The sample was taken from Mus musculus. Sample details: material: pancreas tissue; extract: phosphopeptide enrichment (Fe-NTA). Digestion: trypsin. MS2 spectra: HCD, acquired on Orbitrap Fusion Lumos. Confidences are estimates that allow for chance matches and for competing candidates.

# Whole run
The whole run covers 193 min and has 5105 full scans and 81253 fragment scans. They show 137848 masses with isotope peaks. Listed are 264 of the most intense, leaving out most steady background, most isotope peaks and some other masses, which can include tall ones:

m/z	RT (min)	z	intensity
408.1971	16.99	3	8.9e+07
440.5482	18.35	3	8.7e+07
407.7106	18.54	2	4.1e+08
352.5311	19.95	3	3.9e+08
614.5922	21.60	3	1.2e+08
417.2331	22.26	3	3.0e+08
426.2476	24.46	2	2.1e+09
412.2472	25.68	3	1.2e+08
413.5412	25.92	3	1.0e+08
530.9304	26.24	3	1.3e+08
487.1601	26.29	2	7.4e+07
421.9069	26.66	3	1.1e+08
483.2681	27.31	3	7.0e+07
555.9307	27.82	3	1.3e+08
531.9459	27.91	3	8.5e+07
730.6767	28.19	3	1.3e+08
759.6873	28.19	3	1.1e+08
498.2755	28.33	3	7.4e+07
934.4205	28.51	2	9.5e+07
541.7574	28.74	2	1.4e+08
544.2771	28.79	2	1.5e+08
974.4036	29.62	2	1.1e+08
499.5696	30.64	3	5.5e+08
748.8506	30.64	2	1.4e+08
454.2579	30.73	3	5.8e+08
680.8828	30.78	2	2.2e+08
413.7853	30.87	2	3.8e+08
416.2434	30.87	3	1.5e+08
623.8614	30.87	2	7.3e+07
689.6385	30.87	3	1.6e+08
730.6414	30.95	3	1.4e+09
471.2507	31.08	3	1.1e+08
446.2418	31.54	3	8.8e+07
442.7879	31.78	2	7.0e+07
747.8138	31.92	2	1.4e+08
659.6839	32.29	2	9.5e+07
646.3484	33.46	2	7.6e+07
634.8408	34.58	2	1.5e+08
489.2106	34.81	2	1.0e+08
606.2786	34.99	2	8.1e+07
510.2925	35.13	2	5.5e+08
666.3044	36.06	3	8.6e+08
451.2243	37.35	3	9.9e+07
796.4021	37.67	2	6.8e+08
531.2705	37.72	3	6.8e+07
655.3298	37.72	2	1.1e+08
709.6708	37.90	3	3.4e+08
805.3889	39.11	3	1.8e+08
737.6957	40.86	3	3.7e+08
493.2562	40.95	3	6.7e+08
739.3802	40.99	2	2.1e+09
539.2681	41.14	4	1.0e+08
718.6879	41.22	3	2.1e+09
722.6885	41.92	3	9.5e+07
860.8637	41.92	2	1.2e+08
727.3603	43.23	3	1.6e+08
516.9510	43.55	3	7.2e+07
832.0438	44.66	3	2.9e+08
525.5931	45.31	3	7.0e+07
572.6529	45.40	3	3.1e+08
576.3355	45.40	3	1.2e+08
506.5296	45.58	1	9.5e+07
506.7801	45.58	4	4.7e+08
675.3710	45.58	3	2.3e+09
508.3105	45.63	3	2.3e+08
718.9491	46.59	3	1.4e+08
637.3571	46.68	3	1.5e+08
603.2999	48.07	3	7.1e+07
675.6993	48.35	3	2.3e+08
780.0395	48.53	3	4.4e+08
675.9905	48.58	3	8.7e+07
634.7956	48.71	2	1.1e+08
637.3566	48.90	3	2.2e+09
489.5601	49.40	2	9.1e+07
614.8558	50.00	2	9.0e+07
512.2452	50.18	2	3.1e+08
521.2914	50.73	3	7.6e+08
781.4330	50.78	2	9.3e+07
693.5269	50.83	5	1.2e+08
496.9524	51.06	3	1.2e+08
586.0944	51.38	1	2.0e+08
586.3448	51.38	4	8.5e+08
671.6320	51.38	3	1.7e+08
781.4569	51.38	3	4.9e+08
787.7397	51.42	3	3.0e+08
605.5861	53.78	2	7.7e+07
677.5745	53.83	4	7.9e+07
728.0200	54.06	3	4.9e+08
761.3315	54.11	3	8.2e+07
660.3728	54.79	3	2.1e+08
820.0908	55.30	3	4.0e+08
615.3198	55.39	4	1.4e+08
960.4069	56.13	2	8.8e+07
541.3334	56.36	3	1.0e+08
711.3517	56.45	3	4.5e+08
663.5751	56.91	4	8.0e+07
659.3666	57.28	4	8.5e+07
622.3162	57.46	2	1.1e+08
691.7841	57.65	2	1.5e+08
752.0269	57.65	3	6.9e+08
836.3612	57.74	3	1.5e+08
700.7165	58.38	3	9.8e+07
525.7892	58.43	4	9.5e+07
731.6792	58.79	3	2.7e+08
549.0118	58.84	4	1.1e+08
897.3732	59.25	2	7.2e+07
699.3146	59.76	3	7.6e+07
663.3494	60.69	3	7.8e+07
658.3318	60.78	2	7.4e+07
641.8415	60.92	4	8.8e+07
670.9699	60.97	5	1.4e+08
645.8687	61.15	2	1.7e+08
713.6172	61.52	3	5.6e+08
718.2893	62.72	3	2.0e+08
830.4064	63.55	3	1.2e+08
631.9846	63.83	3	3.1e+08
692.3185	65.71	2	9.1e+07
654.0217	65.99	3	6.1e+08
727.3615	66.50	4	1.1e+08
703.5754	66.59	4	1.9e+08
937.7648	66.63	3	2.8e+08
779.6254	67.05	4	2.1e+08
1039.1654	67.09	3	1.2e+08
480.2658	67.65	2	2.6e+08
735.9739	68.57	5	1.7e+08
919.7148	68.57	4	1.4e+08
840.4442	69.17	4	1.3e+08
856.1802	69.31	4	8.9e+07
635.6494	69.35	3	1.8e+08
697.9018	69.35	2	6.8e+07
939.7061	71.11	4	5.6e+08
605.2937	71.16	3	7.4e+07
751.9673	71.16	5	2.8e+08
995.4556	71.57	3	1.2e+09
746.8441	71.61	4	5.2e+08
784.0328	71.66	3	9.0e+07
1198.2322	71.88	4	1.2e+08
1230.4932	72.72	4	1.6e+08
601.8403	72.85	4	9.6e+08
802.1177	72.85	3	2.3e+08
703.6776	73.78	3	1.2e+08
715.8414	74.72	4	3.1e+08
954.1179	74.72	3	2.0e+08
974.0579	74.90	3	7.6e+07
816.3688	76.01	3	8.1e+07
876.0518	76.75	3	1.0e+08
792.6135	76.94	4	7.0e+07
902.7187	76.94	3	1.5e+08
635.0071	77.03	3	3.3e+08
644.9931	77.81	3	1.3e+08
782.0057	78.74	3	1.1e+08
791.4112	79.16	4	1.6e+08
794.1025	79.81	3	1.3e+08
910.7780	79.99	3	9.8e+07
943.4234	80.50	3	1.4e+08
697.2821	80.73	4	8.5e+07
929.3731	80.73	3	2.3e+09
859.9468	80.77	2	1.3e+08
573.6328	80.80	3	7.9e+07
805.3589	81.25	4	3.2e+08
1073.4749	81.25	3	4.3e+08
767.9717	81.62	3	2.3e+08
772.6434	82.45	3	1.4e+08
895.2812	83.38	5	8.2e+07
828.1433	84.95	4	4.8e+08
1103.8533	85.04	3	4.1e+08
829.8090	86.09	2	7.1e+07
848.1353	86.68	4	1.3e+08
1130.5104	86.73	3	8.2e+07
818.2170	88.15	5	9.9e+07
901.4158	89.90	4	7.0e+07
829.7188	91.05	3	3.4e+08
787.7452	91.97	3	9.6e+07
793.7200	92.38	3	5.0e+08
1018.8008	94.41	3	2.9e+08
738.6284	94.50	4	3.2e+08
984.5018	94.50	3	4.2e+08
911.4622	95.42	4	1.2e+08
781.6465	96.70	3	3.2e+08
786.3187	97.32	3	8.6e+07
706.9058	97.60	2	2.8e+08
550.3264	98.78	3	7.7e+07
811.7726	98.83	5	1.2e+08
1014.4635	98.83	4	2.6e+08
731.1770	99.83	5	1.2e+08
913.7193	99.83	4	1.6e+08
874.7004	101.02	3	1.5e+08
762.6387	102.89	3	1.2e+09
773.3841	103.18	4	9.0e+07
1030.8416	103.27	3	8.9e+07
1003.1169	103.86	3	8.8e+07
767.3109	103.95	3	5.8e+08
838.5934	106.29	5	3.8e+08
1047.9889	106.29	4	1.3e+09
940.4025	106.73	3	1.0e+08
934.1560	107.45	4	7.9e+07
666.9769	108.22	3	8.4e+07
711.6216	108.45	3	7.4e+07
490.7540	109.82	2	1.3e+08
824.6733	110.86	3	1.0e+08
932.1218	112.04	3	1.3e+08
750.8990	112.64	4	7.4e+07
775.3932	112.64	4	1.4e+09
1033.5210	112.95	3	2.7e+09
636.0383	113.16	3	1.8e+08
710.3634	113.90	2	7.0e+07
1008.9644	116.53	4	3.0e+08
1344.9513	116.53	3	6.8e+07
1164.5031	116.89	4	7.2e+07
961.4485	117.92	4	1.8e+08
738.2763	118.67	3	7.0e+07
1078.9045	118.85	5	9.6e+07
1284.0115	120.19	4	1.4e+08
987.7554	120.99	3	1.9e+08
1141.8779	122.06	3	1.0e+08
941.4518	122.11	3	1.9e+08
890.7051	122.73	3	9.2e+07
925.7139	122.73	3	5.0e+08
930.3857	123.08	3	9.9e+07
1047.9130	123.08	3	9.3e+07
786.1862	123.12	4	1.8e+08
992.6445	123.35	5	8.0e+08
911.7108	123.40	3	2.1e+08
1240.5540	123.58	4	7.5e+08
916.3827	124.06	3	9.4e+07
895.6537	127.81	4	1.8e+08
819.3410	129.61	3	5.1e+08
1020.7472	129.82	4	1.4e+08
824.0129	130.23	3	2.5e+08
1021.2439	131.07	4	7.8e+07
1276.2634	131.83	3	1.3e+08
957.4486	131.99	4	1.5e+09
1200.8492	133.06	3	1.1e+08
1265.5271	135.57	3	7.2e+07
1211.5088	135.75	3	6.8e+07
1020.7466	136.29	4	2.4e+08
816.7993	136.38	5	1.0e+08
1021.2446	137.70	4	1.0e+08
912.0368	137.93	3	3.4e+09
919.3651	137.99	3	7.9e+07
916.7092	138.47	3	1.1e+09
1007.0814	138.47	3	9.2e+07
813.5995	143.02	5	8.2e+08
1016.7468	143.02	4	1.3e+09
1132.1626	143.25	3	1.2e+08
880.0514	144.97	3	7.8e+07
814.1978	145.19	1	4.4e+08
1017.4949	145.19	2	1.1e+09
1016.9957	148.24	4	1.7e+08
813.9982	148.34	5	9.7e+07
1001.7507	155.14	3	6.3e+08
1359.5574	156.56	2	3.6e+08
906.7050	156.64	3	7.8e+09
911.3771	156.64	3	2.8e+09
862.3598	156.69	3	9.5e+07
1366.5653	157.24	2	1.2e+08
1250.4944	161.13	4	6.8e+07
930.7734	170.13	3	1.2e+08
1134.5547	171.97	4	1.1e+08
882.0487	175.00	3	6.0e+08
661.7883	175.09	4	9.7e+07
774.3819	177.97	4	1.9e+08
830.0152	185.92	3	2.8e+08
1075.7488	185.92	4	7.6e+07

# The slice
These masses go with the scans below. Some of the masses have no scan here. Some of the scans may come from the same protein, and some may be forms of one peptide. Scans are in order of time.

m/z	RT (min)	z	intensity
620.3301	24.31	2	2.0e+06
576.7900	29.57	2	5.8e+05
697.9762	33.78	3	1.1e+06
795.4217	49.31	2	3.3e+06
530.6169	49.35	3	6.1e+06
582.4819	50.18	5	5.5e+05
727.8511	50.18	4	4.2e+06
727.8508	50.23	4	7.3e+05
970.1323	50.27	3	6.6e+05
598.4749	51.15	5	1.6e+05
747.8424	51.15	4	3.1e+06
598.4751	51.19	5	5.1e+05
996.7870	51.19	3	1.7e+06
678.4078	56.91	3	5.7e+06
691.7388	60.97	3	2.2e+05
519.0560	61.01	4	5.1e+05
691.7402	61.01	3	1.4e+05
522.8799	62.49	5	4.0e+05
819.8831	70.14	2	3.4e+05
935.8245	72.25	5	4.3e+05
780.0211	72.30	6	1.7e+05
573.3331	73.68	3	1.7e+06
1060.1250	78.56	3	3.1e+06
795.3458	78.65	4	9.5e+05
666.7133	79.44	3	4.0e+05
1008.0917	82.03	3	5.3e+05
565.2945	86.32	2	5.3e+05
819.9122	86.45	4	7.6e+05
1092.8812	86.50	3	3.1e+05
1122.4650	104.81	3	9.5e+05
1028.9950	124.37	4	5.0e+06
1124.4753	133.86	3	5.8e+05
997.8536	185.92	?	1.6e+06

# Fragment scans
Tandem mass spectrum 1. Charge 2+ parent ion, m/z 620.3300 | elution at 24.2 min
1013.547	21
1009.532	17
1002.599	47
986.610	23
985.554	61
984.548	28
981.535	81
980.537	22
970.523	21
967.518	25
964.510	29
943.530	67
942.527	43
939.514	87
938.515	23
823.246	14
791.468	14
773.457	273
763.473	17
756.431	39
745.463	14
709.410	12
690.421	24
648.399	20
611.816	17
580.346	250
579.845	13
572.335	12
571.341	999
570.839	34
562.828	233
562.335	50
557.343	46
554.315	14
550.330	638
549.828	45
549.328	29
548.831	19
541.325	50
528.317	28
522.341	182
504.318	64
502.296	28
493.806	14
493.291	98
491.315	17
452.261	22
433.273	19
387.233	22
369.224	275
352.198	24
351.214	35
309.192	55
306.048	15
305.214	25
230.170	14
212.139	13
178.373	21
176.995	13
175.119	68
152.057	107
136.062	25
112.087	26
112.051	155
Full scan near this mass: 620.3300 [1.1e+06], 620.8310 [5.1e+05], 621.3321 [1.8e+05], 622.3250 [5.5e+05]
Identified fragments: {"y_1 +R": 175.119, "y_3 +PP": 369.224, "b_1 +(tmtpro)-Q": 433.273, "b_3 +TR": 690.421, "y_3-H2O": 351.214, "y_3-NH3": 352.198, "y_4-H3PO4": 452.261, "y_6-H3PO4": 709.410, "b_4-H3PO4": 773.457, "b_4-H3PO4²⁺": 387.233, "prec-H3PO4²⁺": 571.341, "prec-NH3²⁺": 611.816, "Imm-R-NH3": 112.087, "tag ion": 305.214}
Candidate peptides:
1) (tmtpro)-QTRT(ph)PPR (prob. 0.95)

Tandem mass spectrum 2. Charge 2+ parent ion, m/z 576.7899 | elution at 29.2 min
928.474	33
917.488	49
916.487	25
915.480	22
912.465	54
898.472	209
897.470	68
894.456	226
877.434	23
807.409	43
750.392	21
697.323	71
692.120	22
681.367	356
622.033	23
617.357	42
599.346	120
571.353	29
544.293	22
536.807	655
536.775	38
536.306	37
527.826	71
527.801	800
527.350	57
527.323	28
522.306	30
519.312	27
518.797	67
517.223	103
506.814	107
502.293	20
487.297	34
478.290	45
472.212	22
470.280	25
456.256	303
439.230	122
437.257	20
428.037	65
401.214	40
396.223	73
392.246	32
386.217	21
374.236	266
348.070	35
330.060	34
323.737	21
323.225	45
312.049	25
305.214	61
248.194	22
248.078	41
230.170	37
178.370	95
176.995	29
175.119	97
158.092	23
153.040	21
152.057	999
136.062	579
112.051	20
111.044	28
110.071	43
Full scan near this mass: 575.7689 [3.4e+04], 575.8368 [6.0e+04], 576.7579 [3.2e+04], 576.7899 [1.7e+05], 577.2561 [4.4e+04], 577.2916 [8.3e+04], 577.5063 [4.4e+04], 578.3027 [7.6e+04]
Identified fragments: no assignments
Candidate peptides: unassigned

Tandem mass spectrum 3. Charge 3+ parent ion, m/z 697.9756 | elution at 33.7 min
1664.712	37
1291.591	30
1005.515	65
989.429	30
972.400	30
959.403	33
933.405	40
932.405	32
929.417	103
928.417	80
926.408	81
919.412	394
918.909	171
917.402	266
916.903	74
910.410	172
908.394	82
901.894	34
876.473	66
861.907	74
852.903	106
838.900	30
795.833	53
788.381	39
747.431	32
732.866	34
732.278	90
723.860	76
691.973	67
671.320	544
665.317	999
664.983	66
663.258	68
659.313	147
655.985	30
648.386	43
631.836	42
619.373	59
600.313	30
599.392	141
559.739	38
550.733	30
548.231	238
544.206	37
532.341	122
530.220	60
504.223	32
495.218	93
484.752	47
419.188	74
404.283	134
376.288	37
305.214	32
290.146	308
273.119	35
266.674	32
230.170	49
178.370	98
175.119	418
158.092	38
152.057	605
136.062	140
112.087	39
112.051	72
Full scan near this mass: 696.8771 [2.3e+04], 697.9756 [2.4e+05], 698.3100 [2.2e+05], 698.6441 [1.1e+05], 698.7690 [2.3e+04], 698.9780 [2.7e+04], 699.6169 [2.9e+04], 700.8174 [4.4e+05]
Identified fragments: {"y_1 +R": 175.119, "y_2 +D": 290.146, "y_3 +E": 419.188, "y_4 +E": 548.231, "y_5 +D": 663.258, "y_8²⁺ +TRS(ph)": 544.206, "b_1 +(tmtpro)-V": 404.283, "b_2 +Q": 532.341, "b_3 +S": 619.373, "b_4 +Q": 747.431, "b_5 +E": 876.473, "b_6 +E": 1005.515, "b_8²⁺ +TR": 631.836, "b_12²⁺": 901.894, "b_13²⁺ +D": 959.403, "y_1-NH3": 158.092, "y_2-NH3": 273.119, "y_4-H2O": 530.220, "y_6-H3PO4": 732.278, "y_8-H3PO4": 989.429, "y_8-H3PO4²⁺": 495.218, "y_9-H3PO4²⁺": 559.739, "y_13-H3PO4²⁺": 795.833, "b_10-H3PO4²⁺": 723.860, "b_11-H3PO4²⁺": 788.381, "b_12-H3PO4²⁺": 852.903, "b_13-H3PO4²⁺": 910.410, "a_1": 376.288, "prec-H3PO4³⁺": 665.317, "prec-H2O³⁺": 691.973, "Imm-R-NH3": 112.087, "tag ion": 305.214}
Candidate peptides:
1) (tmtpro)-VQSQEETRS(ph)DEEDR (prob. 0.95)

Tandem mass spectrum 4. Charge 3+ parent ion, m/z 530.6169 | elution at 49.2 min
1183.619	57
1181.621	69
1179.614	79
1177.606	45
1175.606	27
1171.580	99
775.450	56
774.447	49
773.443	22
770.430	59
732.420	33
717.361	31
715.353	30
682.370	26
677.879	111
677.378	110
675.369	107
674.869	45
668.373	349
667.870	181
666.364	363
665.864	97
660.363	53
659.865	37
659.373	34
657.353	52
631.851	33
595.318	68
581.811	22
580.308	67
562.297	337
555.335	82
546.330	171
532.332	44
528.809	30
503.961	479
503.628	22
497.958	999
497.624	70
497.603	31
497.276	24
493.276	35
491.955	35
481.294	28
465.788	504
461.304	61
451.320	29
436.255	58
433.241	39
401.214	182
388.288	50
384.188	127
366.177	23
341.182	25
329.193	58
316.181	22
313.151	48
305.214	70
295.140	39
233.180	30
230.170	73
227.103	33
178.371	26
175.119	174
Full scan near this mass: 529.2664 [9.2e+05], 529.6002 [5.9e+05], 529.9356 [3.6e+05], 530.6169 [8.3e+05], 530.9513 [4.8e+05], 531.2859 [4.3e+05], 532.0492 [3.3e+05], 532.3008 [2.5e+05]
Identified fragments: {"y_1 +R": 175.119, "y_3 +PE": 401.214, "y_5²⁺ +PK(tmtpro)": 465.788, "b_1 +(tmtpro)-M": 436.255, "b_2 +G": 493.276, "b_5²⁺ +S(ph)PK(tmtpro)": 595.318, "y_3-NH3": 384.188, "y_7-H3PO4²⁺": 528.809, "b_3-H3PO4": 562.297, "b_5-H3PO4²⁺": 546.330, "b_7-H3PO4²⁺": 659.373, "prec-H3PO4³⁺": 497.958, "int. PE": 227.103, "tag ion": 305.214}
Candidate peptides:
1) (tmtpro)-MGS(ph)PK(tmtpro)PER (prob. 0.99)

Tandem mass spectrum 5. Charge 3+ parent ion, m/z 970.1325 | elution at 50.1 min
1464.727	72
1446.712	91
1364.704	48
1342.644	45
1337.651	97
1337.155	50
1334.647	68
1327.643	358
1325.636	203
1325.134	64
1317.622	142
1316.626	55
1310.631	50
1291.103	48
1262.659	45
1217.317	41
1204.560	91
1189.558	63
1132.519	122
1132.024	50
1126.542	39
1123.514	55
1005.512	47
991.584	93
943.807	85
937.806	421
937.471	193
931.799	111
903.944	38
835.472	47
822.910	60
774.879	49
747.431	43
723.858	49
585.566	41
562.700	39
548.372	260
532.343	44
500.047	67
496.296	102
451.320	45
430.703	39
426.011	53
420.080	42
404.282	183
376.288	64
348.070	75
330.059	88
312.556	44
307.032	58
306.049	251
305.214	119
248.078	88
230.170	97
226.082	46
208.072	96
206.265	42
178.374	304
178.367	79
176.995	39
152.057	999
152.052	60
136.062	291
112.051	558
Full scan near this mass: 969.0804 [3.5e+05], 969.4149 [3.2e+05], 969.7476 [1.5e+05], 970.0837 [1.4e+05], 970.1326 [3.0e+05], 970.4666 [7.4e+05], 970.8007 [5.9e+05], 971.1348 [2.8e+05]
Against scan 3, the neutral mass is about 816.47 Da heavier. Recurring here: that scan's b_1, b_2, b_4 and b_6. Moved by the same mass: that scan's y_1 to 991.584 (y_6 here), y_4 to 1364.704 (y_9 here).
Identified fragments: {"y_1 +K(tmtpro)": 451.320, "y_2 +P": 548.372, "y_6": 991.584, "y_6²⁺": 496.296, "y_9 +EED": 1364.704, "b_1 +(tmtpro)-V": 404.282, "b_2 +Q": 532.343, "b_4 +SQ": 747.431, "b_6 +EE": 1005.512, "b_8 +TR": 1262.659, "y_11-H3PO4²⁺": 774.879, "b_10-H3PO4": 1446.712, "b_10-H3PO4²⁺": 723.858, "b_17-H3PO4²⁺": 1132.024, "a_1": 376.288, "prec-H3PO4³⁺": 937.471, "tag ion": 305.214, "prec-H3PO4³⁺+i": 937.806, "b_17-H3PO4²⁺+i": 1132.519}
Candidate peptides:
1) (tmtpro)-VQSQEETRS(ph)DEEDRASEPK(tmtpro) (prob. 0.90)
2) (tmtpro)-VQSQEET(ph)RSDEEDRASEPK(tmtpro) (prob. 0.05)
The site of the modification is ambiguous.

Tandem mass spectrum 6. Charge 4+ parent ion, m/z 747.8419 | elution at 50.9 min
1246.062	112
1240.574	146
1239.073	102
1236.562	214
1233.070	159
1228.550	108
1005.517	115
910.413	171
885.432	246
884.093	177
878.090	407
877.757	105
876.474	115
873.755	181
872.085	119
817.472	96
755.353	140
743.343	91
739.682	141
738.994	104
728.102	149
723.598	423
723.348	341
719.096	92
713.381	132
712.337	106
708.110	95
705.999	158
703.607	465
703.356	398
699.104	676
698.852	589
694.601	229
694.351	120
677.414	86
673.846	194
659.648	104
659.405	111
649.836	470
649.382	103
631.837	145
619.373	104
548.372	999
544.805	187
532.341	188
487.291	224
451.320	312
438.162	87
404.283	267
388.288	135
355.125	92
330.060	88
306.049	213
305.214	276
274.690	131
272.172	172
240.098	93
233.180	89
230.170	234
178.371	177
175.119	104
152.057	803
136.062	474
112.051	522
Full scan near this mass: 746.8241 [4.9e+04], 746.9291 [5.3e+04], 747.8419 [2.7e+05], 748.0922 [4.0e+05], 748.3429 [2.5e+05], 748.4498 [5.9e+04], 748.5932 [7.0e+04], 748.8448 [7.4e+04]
Compared with scan 5, the neutral mass is about 79.96 Da heavier. Shared peaks include scan 5's b_1, b_2, b_6, y_1 and y_2.
Identified fragments: {"y_1 +K(tmtpro)": 451.320, "y_2 +P": 548.372, "y_2²⁺": 274.690, "y_3 +E": 677.414, "b_1 +(tmtpro)-V": 404.283, "b_2 +Q": 532.341, "b_3 +S": 619.373, "b_5 +QE": 876.474, "b_6 +E": 1005.517, "b_8²⁺ +TR": 631.837, "y_3-H2O": 659.405, "y_5-H3PO4": 817.472, "y_6-H3PO4²⁺": 487.291, "y_7-H3PO4²⁺": 544.805, "y_9-H3PO4²⁺": 673.846, "b_13-H3PO4²⁺": 910.413, "prec-H3PO4⁴⁺": 723.348, "prec-H2O⁴⁺": 743.343, "tag ion": 305.214, "prec-H3PO4⁴⁺+i": 723.598}
Candidate peptides:
1) (tmtpro)-VQSQEETRS(ph)DEEDRAS(ph)EPK(tmtpro) (prob. 0.85)
2) (tmtpro)-VQSQEET(ph)RSDEEDRAS(ph)EPK(tmtpro) (prob. 0.10)
The site of the modification is ambiguous.

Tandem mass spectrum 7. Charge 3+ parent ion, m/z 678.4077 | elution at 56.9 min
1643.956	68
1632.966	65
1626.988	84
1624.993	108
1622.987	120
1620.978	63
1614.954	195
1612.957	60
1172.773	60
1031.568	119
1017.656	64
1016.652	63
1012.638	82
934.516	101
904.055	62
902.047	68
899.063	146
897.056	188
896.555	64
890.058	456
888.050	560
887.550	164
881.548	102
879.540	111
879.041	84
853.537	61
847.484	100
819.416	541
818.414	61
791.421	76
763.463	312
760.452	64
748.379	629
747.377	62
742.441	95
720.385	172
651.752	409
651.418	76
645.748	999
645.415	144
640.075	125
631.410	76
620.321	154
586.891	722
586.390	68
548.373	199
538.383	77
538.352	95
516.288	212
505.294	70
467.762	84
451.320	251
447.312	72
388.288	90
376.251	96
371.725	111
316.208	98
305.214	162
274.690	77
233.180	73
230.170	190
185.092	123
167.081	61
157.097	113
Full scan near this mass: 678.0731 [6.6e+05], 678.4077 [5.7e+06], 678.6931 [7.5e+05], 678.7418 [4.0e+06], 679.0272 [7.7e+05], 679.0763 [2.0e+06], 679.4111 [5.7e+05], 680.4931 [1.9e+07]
Identified fragments: {"y_1 +K(tmtpro)": 451.320, "y_2 +S": 538.352, "y_4 +PQ": 763.463, "b_2²⁺ +(tmtpro)-K(tmtpro)R": 447.312, "b_5-H3PO4": 1172.773, "b_5-H3PO4²⁺": 586.891, "prec-H3PO4³⁺": 645.748, "tag ion": 305.214}
Candidate peptides:
1) (tmtpro)-K(tmtpro)RPLS(ph)PQSK(tmtpro) (prob. 0.60)

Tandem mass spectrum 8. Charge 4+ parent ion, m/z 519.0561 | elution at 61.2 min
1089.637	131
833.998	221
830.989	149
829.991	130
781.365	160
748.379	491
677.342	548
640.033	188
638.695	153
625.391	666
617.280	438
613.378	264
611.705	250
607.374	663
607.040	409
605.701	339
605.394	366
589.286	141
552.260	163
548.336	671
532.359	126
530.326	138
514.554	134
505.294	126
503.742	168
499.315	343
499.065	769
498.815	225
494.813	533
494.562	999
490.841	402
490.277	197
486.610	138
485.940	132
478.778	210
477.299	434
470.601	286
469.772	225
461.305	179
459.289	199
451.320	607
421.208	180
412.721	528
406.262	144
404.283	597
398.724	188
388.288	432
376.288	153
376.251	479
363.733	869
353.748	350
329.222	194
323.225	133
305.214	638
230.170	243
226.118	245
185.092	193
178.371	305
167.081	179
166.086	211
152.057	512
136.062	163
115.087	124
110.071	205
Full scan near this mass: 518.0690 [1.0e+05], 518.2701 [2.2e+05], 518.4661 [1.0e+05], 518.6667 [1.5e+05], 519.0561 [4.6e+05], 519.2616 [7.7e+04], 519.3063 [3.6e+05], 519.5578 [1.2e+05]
Identified fragments: {"y_1 +K(tmtpro)": 451.320, "y_3 +PG": 605.394, "y_6²⁺ +PDK(tmtpro)": 625.391, "b_1 +(tmtpro)-V": 404.283, "b_3²⁺ +PR": 329.222, "b_4²⁺ +S(ph)": 412.721, "b_7³⁺ +PDK(tmtpro)": 490.277, "b_4-H3PO4²⁺": 363.733, "b_6-H3PO4²⁺": 469.772, "a_1": 376.288, "prec-H3PO4⁴⁺": 494.562, "prec-H2O⁴⁺": 514.554, "tag ion": 305.214, "prec-H3PO4⁴⁺+i": 494.813}
Candidate peptides:
1) (tmtpro)-VPRS(ph)PDK(tmtpro)PGK(tmtpro) (prob. 0.99)

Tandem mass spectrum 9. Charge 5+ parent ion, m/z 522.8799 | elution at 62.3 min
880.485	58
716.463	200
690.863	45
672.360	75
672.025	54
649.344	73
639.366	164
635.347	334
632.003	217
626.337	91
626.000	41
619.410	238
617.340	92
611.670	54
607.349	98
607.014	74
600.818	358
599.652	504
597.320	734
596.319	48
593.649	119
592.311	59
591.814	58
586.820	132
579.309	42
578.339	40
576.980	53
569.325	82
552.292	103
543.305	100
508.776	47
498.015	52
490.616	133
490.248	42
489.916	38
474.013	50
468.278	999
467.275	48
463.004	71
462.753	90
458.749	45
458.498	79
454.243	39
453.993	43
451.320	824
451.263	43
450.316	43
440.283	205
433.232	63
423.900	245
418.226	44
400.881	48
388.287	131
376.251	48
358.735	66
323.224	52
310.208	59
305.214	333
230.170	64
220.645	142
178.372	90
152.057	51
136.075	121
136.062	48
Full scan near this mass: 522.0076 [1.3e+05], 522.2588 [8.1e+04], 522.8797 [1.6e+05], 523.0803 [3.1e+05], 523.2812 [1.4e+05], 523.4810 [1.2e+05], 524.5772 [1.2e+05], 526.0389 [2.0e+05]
Identified fragments: {"y_1 +K(tmtpro)": 451.320, "y_3 +PA": 619.410, "y_3²⁺": 310.208, "y_4 +P": 716.463, "y_4²⁺": 358.735, "y_12³⁺": 672.025, "b_1 +(tmtpro)-Y": 468.278, "b_2 +E": 597.320, "y_5-H2O²⁺": 433.232, "b_2-H2O": 579.309, "a_1": 440.283, "a_2": 569.325, "Imm-Y": 136.075, "tag ion": 305.214, "y_12³⁺+i": 672.360}
Candidate peptides:
1) (tmtpro)-YEPSDK(tmtpro)DRQS(ph)PPAK(tmtpro) (prob. 0.60)
2) (tmtpro)-YEPS(ph)DK(tmtpro)DRQSPPAK(tmtpro) (prob. 0.30)
The site of the modification is ambiguous.

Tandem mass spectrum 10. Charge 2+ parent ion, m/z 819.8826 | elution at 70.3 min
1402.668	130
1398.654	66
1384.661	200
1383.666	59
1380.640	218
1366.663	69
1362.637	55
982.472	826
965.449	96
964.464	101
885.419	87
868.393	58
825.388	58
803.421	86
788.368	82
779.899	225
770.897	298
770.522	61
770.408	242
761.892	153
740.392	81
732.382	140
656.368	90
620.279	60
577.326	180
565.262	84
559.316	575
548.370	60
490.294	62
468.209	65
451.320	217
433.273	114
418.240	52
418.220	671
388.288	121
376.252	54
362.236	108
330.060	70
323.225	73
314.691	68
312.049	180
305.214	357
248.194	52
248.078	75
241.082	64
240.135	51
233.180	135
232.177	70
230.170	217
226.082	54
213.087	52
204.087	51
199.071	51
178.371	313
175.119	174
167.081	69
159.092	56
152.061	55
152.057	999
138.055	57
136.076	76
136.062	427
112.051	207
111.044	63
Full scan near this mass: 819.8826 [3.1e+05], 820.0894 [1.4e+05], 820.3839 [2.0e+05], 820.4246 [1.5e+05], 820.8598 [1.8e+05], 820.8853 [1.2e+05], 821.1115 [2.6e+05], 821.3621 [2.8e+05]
Identified fragments: {"y_1 +R": 175.119, "y_3 +WG": 418.220, "y_5 +SD": 620.279, "y_7 +PA": 788.368, "y_8 +P": 885.419, "y_9 +P": 982.472, "b_1 +(tmtpro)-G": 362.236, "b_2 +A": 433.273, "b_3 +G": 490.294, "y_8-NH3": 868.393, "y_9-H2O": 964.464, "y_9-NH3": 965.449, "b_4-H3PO4": 559.316, "b_5-H3PO4": 656.368, "b_12-H3PO4": 1366.663, "prec-H3PO4²⁺": 770.897, "int. PPASD": 468.209, "int. PPPASD": 565.262, "Imm-W": 159.092, "tag ion": 305.214}
Candidate peptides:
1) (tmtpro)-GAGS(ph)PPPASDWGR (prob. 0.99)

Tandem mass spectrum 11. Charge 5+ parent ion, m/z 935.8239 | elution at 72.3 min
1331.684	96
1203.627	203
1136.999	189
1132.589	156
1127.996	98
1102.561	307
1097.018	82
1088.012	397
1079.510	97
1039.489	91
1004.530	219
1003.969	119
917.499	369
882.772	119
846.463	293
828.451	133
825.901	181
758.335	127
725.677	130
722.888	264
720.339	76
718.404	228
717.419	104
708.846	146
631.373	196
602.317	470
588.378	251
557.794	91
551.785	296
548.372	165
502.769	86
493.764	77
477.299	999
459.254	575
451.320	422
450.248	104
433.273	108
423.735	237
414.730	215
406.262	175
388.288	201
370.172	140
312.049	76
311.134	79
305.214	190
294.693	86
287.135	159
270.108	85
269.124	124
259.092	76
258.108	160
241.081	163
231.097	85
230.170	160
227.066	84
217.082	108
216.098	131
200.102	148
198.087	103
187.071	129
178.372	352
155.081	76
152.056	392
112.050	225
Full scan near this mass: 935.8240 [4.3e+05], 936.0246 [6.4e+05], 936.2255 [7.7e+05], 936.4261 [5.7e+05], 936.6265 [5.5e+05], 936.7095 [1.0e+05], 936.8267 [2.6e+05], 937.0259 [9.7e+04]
Identified fragments: {"y_1 +K(tmtpro)": 451.320, "y_2 +H": 588.378, "y_2²⁺": 294.693, "y_3 +E": 717.419, "y_6 +PC(cam)Q": 1102.561, "y_6²⁺": 551.785, "b_1 +(tmtpro)-T": 406.262, "b_2 +A": 477.299, "b_4 +PG": 631.373, "b_5 +S": 718.404, "b_6 +Q": 846.463, "b_7 +A": 917.499, "b_8 +S": 1004.530, "b_9 +Q": 1132.589, "b_10 +A": 1203.627, "b_11 +Q": 1331.684, "y_4-NH3²⁺": 414.730, "y_10-H3PO4²⁺": 708.846, "y_12-H3PO4²⁺": 825.901, "y_18-H3PO4²⁺": 1136.999, "b_6-H2O": 828.451, "int. PG": 155.081, "int. GE": 187.071, "int. SQ-H2O": 198.087, "int. QA": 200.102, "int. SQ": 216.098, "int. SE": 217.082, "int. ET": 231.097, "int. QE": 258.108, "int. SQA-H2O": 269.124, "int. SQA": 287.135, "int. PGSQ": 370.172, "tag ion": 305.214}
Candidate peptides:
1) (tmtpro)-TAPGSQASQAQLGEAAGSASETPAGTES(ph)PHSSAS(ph)PC(cam)QEHK(tmtpro) (prob. 0.20)
2) (tmtpro)-TAPGSQASQAQLGEAAGSASET(ph)PAGTESPHSSAS(ph)PC(cam)QEHK(tmtpro) (prob. 0.15)
3) (tmtpro)-TAPGSQASQAQLGEAAGSASETPAGTES(ph)PHSS(ph)ASPC(cam)QEHK(tmtpro) (prob. 0.10)
4) (tmtpro)-TAPGSQASQAQLGEAAGS(ph)ASETPAGTESPHSSAS(ph)PC(cam)QEHK(tmtpro) (prob. 0.05)
The site of the modification is ambiguous.

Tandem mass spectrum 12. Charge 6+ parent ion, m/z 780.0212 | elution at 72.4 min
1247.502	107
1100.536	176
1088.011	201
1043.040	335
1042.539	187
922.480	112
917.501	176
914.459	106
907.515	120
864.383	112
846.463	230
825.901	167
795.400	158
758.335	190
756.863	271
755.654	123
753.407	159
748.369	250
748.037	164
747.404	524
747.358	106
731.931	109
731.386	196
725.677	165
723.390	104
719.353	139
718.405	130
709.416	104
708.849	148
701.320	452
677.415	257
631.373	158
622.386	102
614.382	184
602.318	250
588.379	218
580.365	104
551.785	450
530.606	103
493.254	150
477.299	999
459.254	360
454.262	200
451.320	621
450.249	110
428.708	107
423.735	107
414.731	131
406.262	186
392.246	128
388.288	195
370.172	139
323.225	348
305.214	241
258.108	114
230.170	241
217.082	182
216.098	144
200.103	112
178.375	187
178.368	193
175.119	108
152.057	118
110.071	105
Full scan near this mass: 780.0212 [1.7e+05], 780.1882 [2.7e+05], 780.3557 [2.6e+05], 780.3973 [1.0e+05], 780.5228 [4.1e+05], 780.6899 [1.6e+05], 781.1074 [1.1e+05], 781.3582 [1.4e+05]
Identified fragments: {"y_1 +K(tmtpro)": 451.320, "y_2 +H": 588.379, "y_6²⁺": 551.785, "b_1 +(tmtpro)-T": 406.262, "b_2 +A": 477.299, "b_4 +PG": 631.373, "b_5 +S": 718.405, "b_6 +Q": 846.463, "b_7 +A": 917.501, "y_4-NH3²⁺": 414.731, "y_10-H3PO4²⁺": 708.849, "y_12-H3PO4²⁺": 825.901, "int. AAG": 200.103, "int. AGS": 216.098, "int. GEA": 258.108, "int. PGSQ": 370.172, "Imm-H": 110.071, "tag ion": 305.214}
Candidate peptides:
1) (tmtpro)-TAPGSQASQAQLGEAAGSASETPAGTES(ph)PHSSAS(ph)PC(cam)QEHK(tmtpro) (prob. 0.15)
2) (tmtpro)-TAPGSQASQAQLGEAAGSASETPAGTES(ph)PHSS(ph)ASPC(cam)QEHK(tmtpro) (prob. 0.10)
3) (tmtpro)-TAPGSQASQAQLGEAAGSASET(ph)PAGTESPHSSAS(ph)PC(cam)QEHK(tmtpro) (prob. 0.10)
4) (tmtpro)-TAPGSQASQAQLGEAAGSASETPAGTES(ph)PHS(ph)SASPC(cam)QEHK(tmtpro) (prob. 0.05)
The site of the modification is ambiguous.

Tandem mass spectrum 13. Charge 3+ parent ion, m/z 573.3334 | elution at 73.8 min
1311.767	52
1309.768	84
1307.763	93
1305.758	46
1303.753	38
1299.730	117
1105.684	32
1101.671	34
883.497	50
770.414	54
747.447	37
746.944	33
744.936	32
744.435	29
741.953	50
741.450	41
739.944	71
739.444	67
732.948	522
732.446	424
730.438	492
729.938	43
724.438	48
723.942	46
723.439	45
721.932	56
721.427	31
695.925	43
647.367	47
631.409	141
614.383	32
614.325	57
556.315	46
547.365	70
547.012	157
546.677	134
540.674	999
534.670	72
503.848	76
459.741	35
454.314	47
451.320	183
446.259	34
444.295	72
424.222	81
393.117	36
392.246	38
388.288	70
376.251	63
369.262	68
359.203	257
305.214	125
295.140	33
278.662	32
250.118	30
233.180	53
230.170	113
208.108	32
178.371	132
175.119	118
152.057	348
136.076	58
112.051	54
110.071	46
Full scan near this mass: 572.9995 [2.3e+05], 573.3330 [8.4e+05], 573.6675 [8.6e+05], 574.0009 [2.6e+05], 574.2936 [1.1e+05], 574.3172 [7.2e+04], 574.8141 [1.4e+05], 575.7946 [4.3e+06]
Identified fragments: {"y_1 +R": 175.119, "y_3 +PS": 359.203, "b_1²⁺ +(tmtpro)-K(tmtpro)": 369.262, "b_3²⁺ +LG": 454.314, "b_4²⁺ +V": 503.848, "b_5²⁺ +S": 547.365, "y_6-H3PO4": 614.325, "y_8-H3PO4": 770.414, "y_9-H3PO4": 883.497, "b_7-H3PO4²⁺": 631.409, "prec-H3PO4³⁺": 540.674, "tag ion": 305.214}
Candidate peptides:
1) (tmtpro)-K(tmtpro)LGVSVS(ph)PSR (prob. 0.98)

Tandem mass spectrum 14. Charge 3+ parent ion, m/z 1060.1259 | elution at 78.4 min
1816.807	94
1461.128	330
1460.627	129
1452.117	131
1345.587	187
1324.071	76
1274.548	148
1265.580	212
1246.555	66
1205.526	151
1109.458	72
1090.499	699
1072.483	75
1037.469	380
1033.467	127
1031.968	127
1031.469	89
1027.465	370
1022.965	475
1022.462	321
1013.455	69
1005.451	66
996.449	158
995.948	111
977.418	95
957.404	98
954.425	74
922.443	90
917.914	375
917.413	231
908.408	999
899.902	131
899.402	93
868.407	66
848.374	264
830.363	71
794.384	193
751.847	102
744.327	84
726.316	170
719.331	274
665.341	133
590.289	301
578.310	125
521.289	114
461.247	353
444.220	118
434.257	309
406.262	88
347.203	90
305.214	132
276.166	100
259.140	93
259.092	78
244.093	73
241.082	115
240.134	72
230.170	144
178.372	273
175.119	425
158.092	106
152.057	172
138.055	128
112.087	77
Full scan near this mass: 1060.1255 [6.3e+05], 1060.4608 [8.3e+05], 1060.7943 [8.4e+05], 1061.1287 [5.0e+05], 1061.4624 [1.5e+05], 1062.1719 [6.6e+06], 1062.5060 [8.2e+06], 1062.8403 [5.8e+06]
Identified fragments: {"y_1 +R": 175.119, "y_2 +T": 276.166, "y_3 +A": 347.203, "y_4 +N": 461.247, "y_5 +E": 590.289, "y_6 +E": 719.331, "y_7 +E": 848.374, "y_8 +E": 977.418, "y_9 +L": 1090.499, "y_10 +D": 1205.526, "y_17²⁺": 957.404, "b_1 +(tmtpro)-E": 434.257, "b_2 +S": 521.289, "b_3 +G": 578.310, "b_4 +S": 665.341, "b_5 +E": 794.384, "b_6 +Q": 922.443, "b_7 +D": 1037.469, "b_9 +LD": 1265.580, "b_14²⁺": 868.407, "y_1-NH3": 158.092, "y_2-NH3": 259.140, "y_4-NH3": 444.220, "y_7-H2O": 830.363, "y_9-H2O": 1072.483, "y_11-H3PO4": 1274.548, "y_12-H3PO4": 1345.587, "y_17-H3PO4²⁺": 908.408, "y_19-H3PO4²⁺": 1022.462, "y_25-H3PO4²⁺": 1324.071, "b_17-H3PO4²⁺": 995.948, "a_1": 406.262, "prec-H3PO4³⁺": 1027.465, "int. EE-H2O": 241.082, "int. QD": 244.093, "int. EE": 259.092, "Imm-R-NH3": 112.087, "tag ion": 305.214, "b_17-H3PO4²⁺+i": 996.449, "y_19-H3PO4²⁺+i": 1022.965}
Candidate peptides:
1) (tmtpro)-ESGSEQDLDGAGERAS(ph)DLEEEENATR (prob. 0.99)

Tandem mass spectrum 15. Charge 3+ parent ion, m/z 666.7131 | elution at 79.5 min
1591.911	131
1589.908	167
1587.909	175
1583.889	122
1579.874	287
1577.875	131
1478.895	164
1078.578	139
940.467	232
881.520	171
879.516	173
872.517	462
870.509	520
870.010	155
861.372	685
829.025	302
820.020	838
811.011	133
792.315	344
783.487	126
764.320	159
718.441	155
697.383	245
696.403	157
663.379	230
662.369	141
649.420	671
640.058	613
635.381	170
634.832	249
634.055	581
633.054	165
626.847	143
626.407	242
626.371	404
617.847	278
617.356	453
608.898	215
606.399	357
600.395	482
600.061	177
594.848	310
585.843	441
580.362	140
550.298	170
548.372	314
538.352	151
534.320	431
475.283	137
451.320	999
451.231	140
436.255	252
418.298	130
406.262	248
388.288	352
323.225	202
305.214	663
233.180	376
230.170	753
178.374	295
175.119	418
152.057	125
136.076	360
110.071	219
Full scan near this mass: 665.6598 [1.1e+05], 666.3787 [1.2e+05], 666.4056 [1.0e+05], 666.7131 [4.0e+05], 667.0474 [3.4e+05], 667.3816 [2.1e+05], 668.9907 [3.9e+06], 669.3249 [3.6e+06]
Identified fragments: {"y_1 +K(tmtpro)": 451.320, "y_3 +PT": 649.420, "b_1 +(tmtpro)-M": 436.255, "b_2 +N": 550.298, "b_3 +L": 663.379, "y_4-H3PO4": 718.441, "b_6-H3PO4²⁺": 626.371, "a_3": 635.381, "prec-H3PO4³⁺": 634.055, "tag ion": 305.214}
Candidate peptides:
1) (tmtpro)-MNLSK(tmtpro)S(ph)PTK(tmtpro) (prob. 0.95)

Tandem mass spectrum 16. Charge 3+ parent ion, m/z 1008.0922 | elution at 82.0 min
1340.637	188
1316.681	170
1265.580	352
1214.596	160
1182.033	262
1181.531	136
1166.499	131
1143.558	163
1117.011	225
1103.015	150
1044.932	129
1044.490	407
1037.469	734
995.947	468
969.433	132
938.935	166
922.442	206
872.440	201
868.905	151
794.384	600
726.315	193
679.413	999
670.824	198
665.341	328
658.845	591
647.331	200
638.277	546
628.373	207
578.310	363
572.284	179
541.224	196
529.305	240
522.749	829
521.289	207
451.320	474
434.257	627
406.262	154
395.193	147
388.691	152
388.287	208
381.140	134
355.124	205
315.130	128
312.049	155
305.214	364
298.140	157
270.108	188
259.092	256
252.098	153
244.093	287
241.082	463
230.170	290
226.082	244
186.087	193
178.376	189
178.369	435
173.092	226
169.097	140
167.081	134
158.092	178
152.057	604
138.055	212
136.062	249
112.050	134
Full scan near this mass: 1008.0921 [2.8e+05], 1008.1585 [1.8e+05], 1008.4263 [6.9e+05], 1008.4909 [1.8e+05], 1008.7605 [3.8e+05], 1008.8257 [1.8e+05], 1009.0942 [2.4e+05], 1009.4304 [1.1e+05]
Relative to scan 14, the neutral mass is about 156.10 Da lighter. The peaks in common include that scan's b_1, b_2, b_3, b_4, b_5, b_6, b_7 and b_9.
Identified fragments: {"b_1 +(tmtpro)-E": 434.257, "b_2 +S": 521.289, "b_3 +G": 578.310, "b_4 +S": 665.341, "b_5 +E": 794.384, "b_6 +Q": 922.442, "b_7 +D": 1037.469, "b_9 +LD": 1265.580, "b_17²⁺": 1044.932, "y_2-H2O": 173.092, "b_4-H2O": 647.331, "b_17-H3PO4²⁺": 995.947, "b_19-H3PO4²⁺": 1117.011, "b_20-H3PO4²⁺": 1181.531, "a_1": 406.262, "int. GAG": 186.087, "int. DGA": 244.093, "int. ENA": 315.130, "tag ion": 305.214, "b_20-H3PO4²⁺+i": 1182.033}
Candidate peptides:
1) (tmtpro)-ESGSEQDLDGAGERAS(ph)DLEEEENAT (prob. 0.90)

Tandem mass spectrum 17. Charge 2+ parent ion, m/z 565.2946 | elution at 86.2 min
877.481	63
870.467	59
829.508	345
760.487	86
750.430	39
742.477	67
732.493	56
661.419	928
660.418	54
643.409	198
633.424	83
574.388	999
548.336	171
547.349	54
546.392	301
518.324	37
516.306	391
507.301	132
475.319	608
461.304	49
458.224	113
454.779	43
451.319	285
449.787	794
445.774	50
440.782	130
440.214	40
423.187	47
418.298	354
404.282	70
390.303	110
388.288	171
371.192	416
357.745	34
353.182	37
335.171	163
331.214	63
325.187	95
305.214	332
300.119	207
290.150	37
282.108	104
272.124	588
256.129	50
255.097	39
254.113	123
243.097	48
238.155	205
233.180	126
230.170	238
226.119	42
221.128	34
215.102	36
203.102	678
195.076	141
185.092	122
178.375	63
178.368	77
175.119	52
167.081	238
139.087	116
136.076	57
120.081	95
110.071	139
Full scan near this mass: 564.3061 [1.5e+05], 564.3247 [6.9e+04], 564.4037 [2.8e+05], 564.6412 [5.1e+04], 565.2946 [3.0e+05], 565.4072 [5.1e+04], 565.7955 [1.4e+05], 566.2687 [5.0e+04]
Identified fragments: {"y_2 +PS": 203.102, "b_1 +(tmtpro)-L": 418.298, "b_2 +G": 475.319, "b_3 +V": 574.388, "b_4 +S": 661.419, "b_5 +V": 760.487, "y_2-H2O": 185.092, "y_3-H3PO4": 272.124, "y_4-H3PO4": 371.192, "y_5-H3PO4": 458.224, "b_4-H2O": 643.409, "b_5-H2O": 742.477, "b_6-H3PO4": 829.508, "a_1": 390.303, "a_3": 546.392, "a_4": 633.424, "a_5": 732.493, "prec-H3PO4²⁺": 516.306, "tag ion": 305.214}
Candidate peptides:
1) (tmtpro)-LGVSVS(ph)PS (prob. 0.99)

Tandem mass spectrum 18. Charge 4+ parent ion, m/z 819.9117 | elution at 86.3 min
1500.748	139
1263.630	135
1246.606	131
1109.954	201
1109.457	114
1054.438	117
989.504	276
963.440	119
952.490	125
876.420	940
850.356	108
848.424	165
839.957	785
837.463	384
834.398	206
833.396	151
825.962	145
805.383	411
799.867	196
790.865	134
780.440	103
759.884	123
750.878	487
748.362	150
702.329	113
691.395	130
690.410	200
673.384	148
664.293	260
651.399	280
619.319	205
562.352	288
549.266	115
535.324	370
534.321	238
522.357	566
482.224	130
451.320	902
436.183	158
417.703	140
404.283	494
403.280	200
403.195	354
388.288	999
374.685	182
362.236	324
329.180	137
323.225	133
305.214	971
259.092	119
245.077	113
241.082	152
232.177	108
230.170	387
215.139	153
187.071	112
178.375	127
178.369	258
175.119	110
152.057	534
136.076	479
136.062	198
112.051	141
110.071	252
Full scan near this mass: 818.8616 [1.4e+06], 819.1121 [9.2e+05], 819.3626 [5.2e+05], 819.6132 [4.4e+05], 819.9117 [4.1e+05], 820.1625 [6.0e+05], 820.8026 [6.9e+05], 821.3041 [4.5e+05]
Identified fragments: {"y_1 +K(tmtpro)": 451.320, "y_2 +A": 522.357, "y_3 +E": 651.399, "y_4 +E": 780.440, "y_5 +G": 837.463, "y_6 +D": 952.490, "y_12²⁺": 799.867, "b_1 +(tmtpro)-G": 362.236, "b_3 +PC(cam)": 619.319, "b_4 +E": 748.362, "b_5 +G": 805.383, "b_6 +A": 876.420, "b_7 +I": 989.504, "b_9 +QE": 1246.606, "b_10²⁺ +K(tmtpro)": 839.957, "y_12-H3PO4": 1500.748, "y_12-H3PO4²⁺": 750.878, "y_12-H2O²⁺": 790.865, "a_6": 848.424, "int. QEK(tmtpro)": 690.410, "tag ion": 305.214}
Candidate peptides:
1) (tmtpro)-GPC(cam)EGAIQEK(tmtpro)PPDGS(ph)LDGEEAK(tmtpro) (prob. 0.99)

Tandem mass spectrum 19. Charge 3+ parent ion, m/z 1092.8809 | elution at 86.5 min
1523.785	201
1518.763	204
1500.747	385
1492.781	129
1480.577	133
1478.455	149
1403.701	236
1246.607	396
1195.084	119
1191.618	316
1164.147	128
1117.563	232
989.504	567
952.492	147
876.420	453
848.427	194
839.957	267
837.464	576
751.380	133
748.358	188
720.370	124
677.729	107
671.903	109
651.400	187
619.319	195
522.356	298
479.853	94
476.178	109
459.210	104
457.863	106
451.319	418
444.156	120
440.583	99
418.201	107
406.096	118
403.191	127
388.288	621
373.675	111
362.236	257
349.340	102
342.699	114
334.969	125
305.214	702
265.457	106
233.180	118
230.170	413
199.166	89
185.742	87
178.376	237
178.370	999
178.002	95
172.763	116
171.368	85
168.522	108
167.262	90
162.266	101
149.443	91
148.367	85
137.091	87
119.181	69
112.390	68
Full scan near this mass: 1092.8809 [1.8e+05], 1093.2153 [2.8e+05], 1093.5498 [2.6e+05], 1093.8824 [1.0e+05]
The same neutral mass as scan 18, at another charge and at about the same time. Recurring here: scan 18's b_7, b_9, b_10²⁺, y_1, y_2, y_3, y_5 and y_6.
Identified fragments: {"y_1 +K(tmtpro)": 451.319, "y_2 +A": 522.356, "y_3 +E": 651.400, "y_5 +GE": 837.464, "y_6 +D": 952.492, "b_1 +(tmtpro)-G": 362.236, "b_3 +PC(cam)": 619.319, "b_4 +E": 748.358, "b_6 +GA": 876.420, "b_7 +I": 989.504, "b_8 +Q": 1117.563, "b_9 +E": 1246.607, "b_10²⁺ +K(tmtpro)": 839.957, "y_9-H3PO4": 1191.618, "y_11-H3PO4": 1403.701, "y_12-H3PO4": 1500.747, "a_4": 720.370, "a_6": 848.427, "int. PC(cam)EG": 444.156, "tag ion": 305.214}
Candidate peptides:
1) (tmtpro)-GPC(cam)EGAIQEK(tmtpro)PPDGS(ph)LDGEEAK(tmtpro) (prob. 0.99)

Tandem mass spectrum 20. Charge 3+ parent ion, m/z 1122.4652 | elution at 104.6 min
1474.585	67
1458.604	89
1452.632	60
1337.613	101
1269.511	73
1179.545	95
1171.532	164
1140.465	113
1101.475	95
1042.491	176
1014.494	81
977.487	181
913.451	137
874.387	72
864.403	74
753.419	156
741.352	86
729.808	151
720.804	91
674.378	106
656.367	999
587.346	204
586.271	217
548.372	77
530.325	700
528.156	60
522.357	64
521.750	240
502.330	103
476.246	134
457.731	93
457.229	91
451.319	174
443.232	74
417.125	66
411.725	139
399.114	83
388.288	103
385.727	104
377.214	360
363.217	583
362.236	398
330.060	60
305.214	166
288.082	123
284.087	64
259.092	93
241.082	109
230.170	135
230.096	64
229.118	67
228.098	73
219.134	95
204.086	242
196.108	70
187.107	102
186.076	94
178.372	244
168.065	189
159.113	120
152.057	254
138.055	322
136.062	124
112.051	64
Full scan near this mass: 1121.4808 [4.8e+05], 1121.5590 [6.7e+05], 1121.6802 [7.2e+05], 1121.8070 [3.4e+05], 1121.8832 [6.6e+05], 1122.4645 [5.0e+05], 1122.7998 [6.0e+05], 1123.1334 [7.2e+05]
Identified fragments: {"y_2 +VT": 219.134, "y_8": 864.403, "y_9 +L": 977.487, "y_11 +SD": 1179.545, "y_13 +GT": 1337.613, "y_14 +D": 1452.632, "b_1 +(tmtpro)-G": 362.236, "b_3 +PA": 530.325, "b_4 +G": 587.346, "b_8": 1140.465, "b_9 +E": 1269.511, "b_5-H3PO4": 656.367, "b_6-H3PO4": 753.419, "b_7-H3PO4": 913.451, "b_8-H3PO4": 1042.491, "b_9-H3PO4": 1171.532, "b_12-H3PO4": 1458.604, "a_3": 502.330, "int. GDD": 288.082, "int. EGDD": 417.125, "tag ion": 305.214}
Candidate peptides:
1) (tmtpro)-GPAGS(ph)PC(cam)EEGDDVEEDGTSDLRDEASSVT (prob. 0.99)

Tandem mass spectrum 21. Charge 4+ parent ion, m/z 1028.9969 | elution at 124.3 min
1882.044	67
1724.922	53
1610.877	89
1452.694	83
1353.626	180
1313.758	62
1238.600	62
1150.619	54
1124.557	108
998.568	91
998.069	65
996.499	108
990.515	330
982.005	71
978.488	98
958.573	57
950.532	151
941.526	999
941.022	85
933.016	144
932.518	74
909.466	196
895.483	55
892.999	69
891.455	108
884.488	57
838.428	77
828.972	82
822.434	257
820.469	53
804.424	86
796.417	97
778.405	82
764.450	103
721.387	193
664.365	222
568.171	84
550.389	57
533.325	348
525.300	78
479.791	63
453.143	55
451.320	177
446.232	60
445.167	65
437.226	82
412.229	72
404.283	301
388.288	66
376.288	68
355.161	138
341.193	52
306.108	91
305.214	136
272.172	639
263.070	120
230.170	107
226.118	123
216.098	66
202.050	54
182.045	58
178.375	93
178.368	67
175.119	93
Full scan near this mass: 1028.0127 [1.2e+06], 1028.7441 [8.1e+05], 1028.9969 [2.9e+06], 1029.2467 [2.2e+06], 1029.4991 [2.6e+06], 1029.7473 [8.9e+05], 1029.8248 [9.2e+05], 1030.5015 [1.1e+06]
Identified fragments: no assignments
Candidate peptides: none found

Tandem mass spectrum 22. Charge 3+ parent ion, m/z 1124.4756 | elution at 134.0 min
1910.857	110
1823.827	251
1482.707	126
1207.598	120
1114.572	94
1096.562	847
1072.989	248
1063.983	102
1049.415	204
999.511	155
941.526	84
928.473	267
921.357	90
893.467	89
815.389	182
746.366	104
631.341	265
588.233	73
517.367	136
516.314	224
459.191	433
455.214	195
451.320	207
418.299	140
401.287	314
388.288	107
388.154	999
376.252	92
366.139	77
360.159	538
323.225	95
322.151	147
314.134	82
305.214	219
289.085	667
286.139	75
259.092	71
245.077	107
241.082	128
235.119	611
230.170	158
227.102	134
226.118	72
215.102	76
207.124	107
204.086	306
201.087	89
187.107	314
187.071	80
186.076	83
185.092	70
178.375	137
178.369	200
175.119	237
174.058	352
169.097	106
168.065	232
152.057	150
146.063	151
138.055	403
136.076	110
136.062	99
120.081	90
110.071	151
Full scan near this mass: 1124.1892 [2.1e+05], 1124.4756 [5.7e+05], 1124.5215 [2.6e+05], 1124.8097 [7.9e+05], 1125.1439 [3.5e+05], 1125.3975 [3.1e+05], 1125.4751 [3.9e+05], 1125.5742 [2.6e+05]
Identified fragments: {"y_1 +R": 175.119, "y_3 +IL": 401.287, "y_4 +D": 516.314, "y_5 +D": 631.341, "y_6 +D": 746.366, "b_1 +(ac)-M": 174.058, "b_2 +D": 289.085, "b_3 +V": 388.154, "b_4 +A": 459.191, "b_5 +E": 588.233, "y_7-H3PO4": 815.389, "y_8-H3PO4": 928.473, "y_9-H3PO4": 999.511, "y_10-H3PO4": 1096.562, "y_13-H3PO4": 1482.707, "y_16-H3PO4": 1823.827, "y_17-H3PO4": 1910.857, "y_19-H3PO4²⁺": 1072.989, "a_1": 146.063, "a_3": 360.159, "int. PA": 169.097, "int. SP": 185.092, "int. DV-CO": 187.107, "int. AE": 201.087, "int. PH-CO": 207.124, "int. DV": 215.102, "int. QP": 226.118, "int. PE": 227.102, "int. PH": 235.119, "int. EE-H2O": 241.082, "int. ED": 245.077, "int. EE": 259.092, "int. DVA": 286.139, "int. ESP": 314.134, "int. PHS": 322.151, "int. PELD": 455.214, "Imm-H": 110.071}
Candidate peptides:
1) (ac)-MDVAESPELDPHSPEDEEQPALS(ph)DDDILR (prob. 0.99)

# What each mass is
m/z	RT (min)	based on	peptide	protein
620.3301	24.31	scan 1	(tmtpro)-QTRT(ph)PPR	Zc3h18
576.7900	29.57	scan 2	not assigned	-
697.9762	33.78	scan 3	(tmtpro)-VQSQEETRS(ph)DEEDR	Zc3h18
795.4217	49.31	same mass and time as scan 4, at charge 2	(tmtpro)-MGS(ph)PK(tmtpro)PER	Zc3h18
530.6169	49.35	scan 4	(tmtpro)-MGS(ph)PK(tmtpro)PER	Zc3h18
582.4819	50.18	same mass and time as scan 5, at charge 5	(tmtpro)-VQSQEETRS(ph)DEEDRASEPK(tmtpro) (site uncertain)	Zc3h18
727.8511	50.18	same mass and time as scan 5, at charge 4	(tmtpro)-VQSQEETRS(ph)DEEDRASEPK(tmtpro) (site uncertain)	Zc3h18
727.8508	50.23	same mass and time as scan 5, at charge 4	(tmtpro)-VQSQEETRS(ph)DEEDRASEPK(tmtpro) (site uncertain)	Zc3h18
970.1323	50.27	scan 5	(tmtpro)-VQSQEETRS(ph)DEEDRASEPK(tmtpro) (site uncertain)	Zc3h18
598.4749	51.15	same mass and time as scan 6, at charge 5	(tmtpro)-VQSQEETRS(ph)DEEDRAS(ph)EPK(tmtpro) (site uncertain)	Zc3h18
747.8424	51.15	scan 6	(tmtpro)-VQSQEETRS(ph)DEEDRAS(ph)EPK(tmtpro) (site uncertain)	Zc3h18
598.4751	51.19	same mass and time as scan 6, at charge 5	(tmtpro)-VQSQEETRS(ph)DEEDRAS(ph)EPK(tmtpro) (site uncertain)	Zc3h18
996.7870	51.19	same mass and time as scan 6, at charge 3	(tmtpro)-VQSQEETRS(ph)DEEDRAS(ph)EPK(tmtpro) (site uncertain)	Zc3h18
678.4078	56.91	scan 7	(tmtpro)-K(tmtpro)RPLS(ph)PQSK(tmtpro) (uncertain)	Zc3h18, if the peptide is right
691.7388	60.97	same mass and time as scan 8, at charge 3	(tmtpro)-VPRS(ph)PDK(tmtpro)PGK(tmtpro)	Foxa2
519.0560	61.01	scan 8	(tmtpro)-VPRS(ph)PDK(tmtpro)PGK(tmtpro)	Foxa2
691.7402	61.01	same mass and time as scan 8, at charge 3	(tmtpro)-VPRS(ph)PDK(tmtpro)PGK(tmtpro)	Foxa2
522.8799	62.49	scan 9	(tmtpro)-YEPSDK(tmtpro)DRQS(ph)PPAK(tmtpro) (site uncertain)	Zc3h18
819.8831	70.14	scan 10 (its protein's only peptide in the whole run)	(tmtpro)-GAGS(ph)PPPASDWGR	Fbxo4 (rests on one peptide)
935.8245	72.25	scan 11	(tmtpro)-TAPGSQASQAQLGEAAGSASETPAGTES(ph)PHSSAS(ph)PC(cam)QEHK(tmtpro) (only a guess)	Foxa2, if the peptide is right
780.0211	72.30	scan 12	(tmtpro)-TAPGSQASQAQLGEAAGSASETPAGTES(ph)PHSSAS(ph)PC(cam)QEHK(tmtpro) (only a guess)	Foxa2, if the peptide is right
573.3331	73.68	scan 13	(tmtpro)-K(tmtpro)LGVSVS(ph)PSR	Zc3h18
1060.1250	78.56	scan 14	(tmtpro)-ESGSEQDLDGAGERAS(ph)DLEEEENATR	Zc3h18
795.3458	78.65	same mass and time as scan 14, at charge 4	(tmtpro)-ESGSEQDLDGAGERAS(ph)DLEEEENATR	Zc3h18
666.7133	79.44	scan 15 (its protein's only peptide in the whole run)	(tmtpro)-MNLSK(tmtpro)S(ph)PTK(tmtpro)	Znf326 (rests on one peptide)
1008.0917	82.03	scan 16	(tmtpro)-ESGSEQDLDGAGERAS(ph)DLEEEENAT	Zc3h18
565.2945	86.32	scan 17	(tmtpro)-LGVSVS(ph)PS	Zc3h18
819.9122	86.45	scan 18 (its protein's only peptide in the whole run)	(tmtpro)-GPC(cam)EGAIQEK(tmtpro)PPDGS(ph)LDGEEAK(tmtpro)	Clic6 (rests on one peptide)
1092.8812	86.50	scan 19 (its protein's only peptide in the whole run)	(tmtpro)-GPC(cam)EGAIQEK(tmtpro)PPDGS(ph)LDGEEAK(tmtpro)	Clic6 (rests on one peptide)
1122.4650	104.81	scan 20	(tmtpro)-GPAGS(ph)PC(cam)EEGDDVEEDGTSDLRDEASSVT	Zc3h18
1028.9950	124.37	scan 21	not assigned	-
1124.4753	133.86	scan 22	(ac)-MDVAESPELDPHSPEDEEQPALS(ph)DDDILR	Zc3h18
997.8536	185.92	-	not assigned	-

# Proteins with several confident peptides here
- Scans 1, 3, 4, 5, 6, 9, 13, 14, 16, 17, 20 and 22: 11 peptides of Zinc finger CCCH domain-containing protein 18 (Zc3h18, Q0P678). These scans cover residues 1-74, 88-116, 524-533, 670-676, 829-842 and 861-868 of its 948 residues. Scan 7 may belong here too.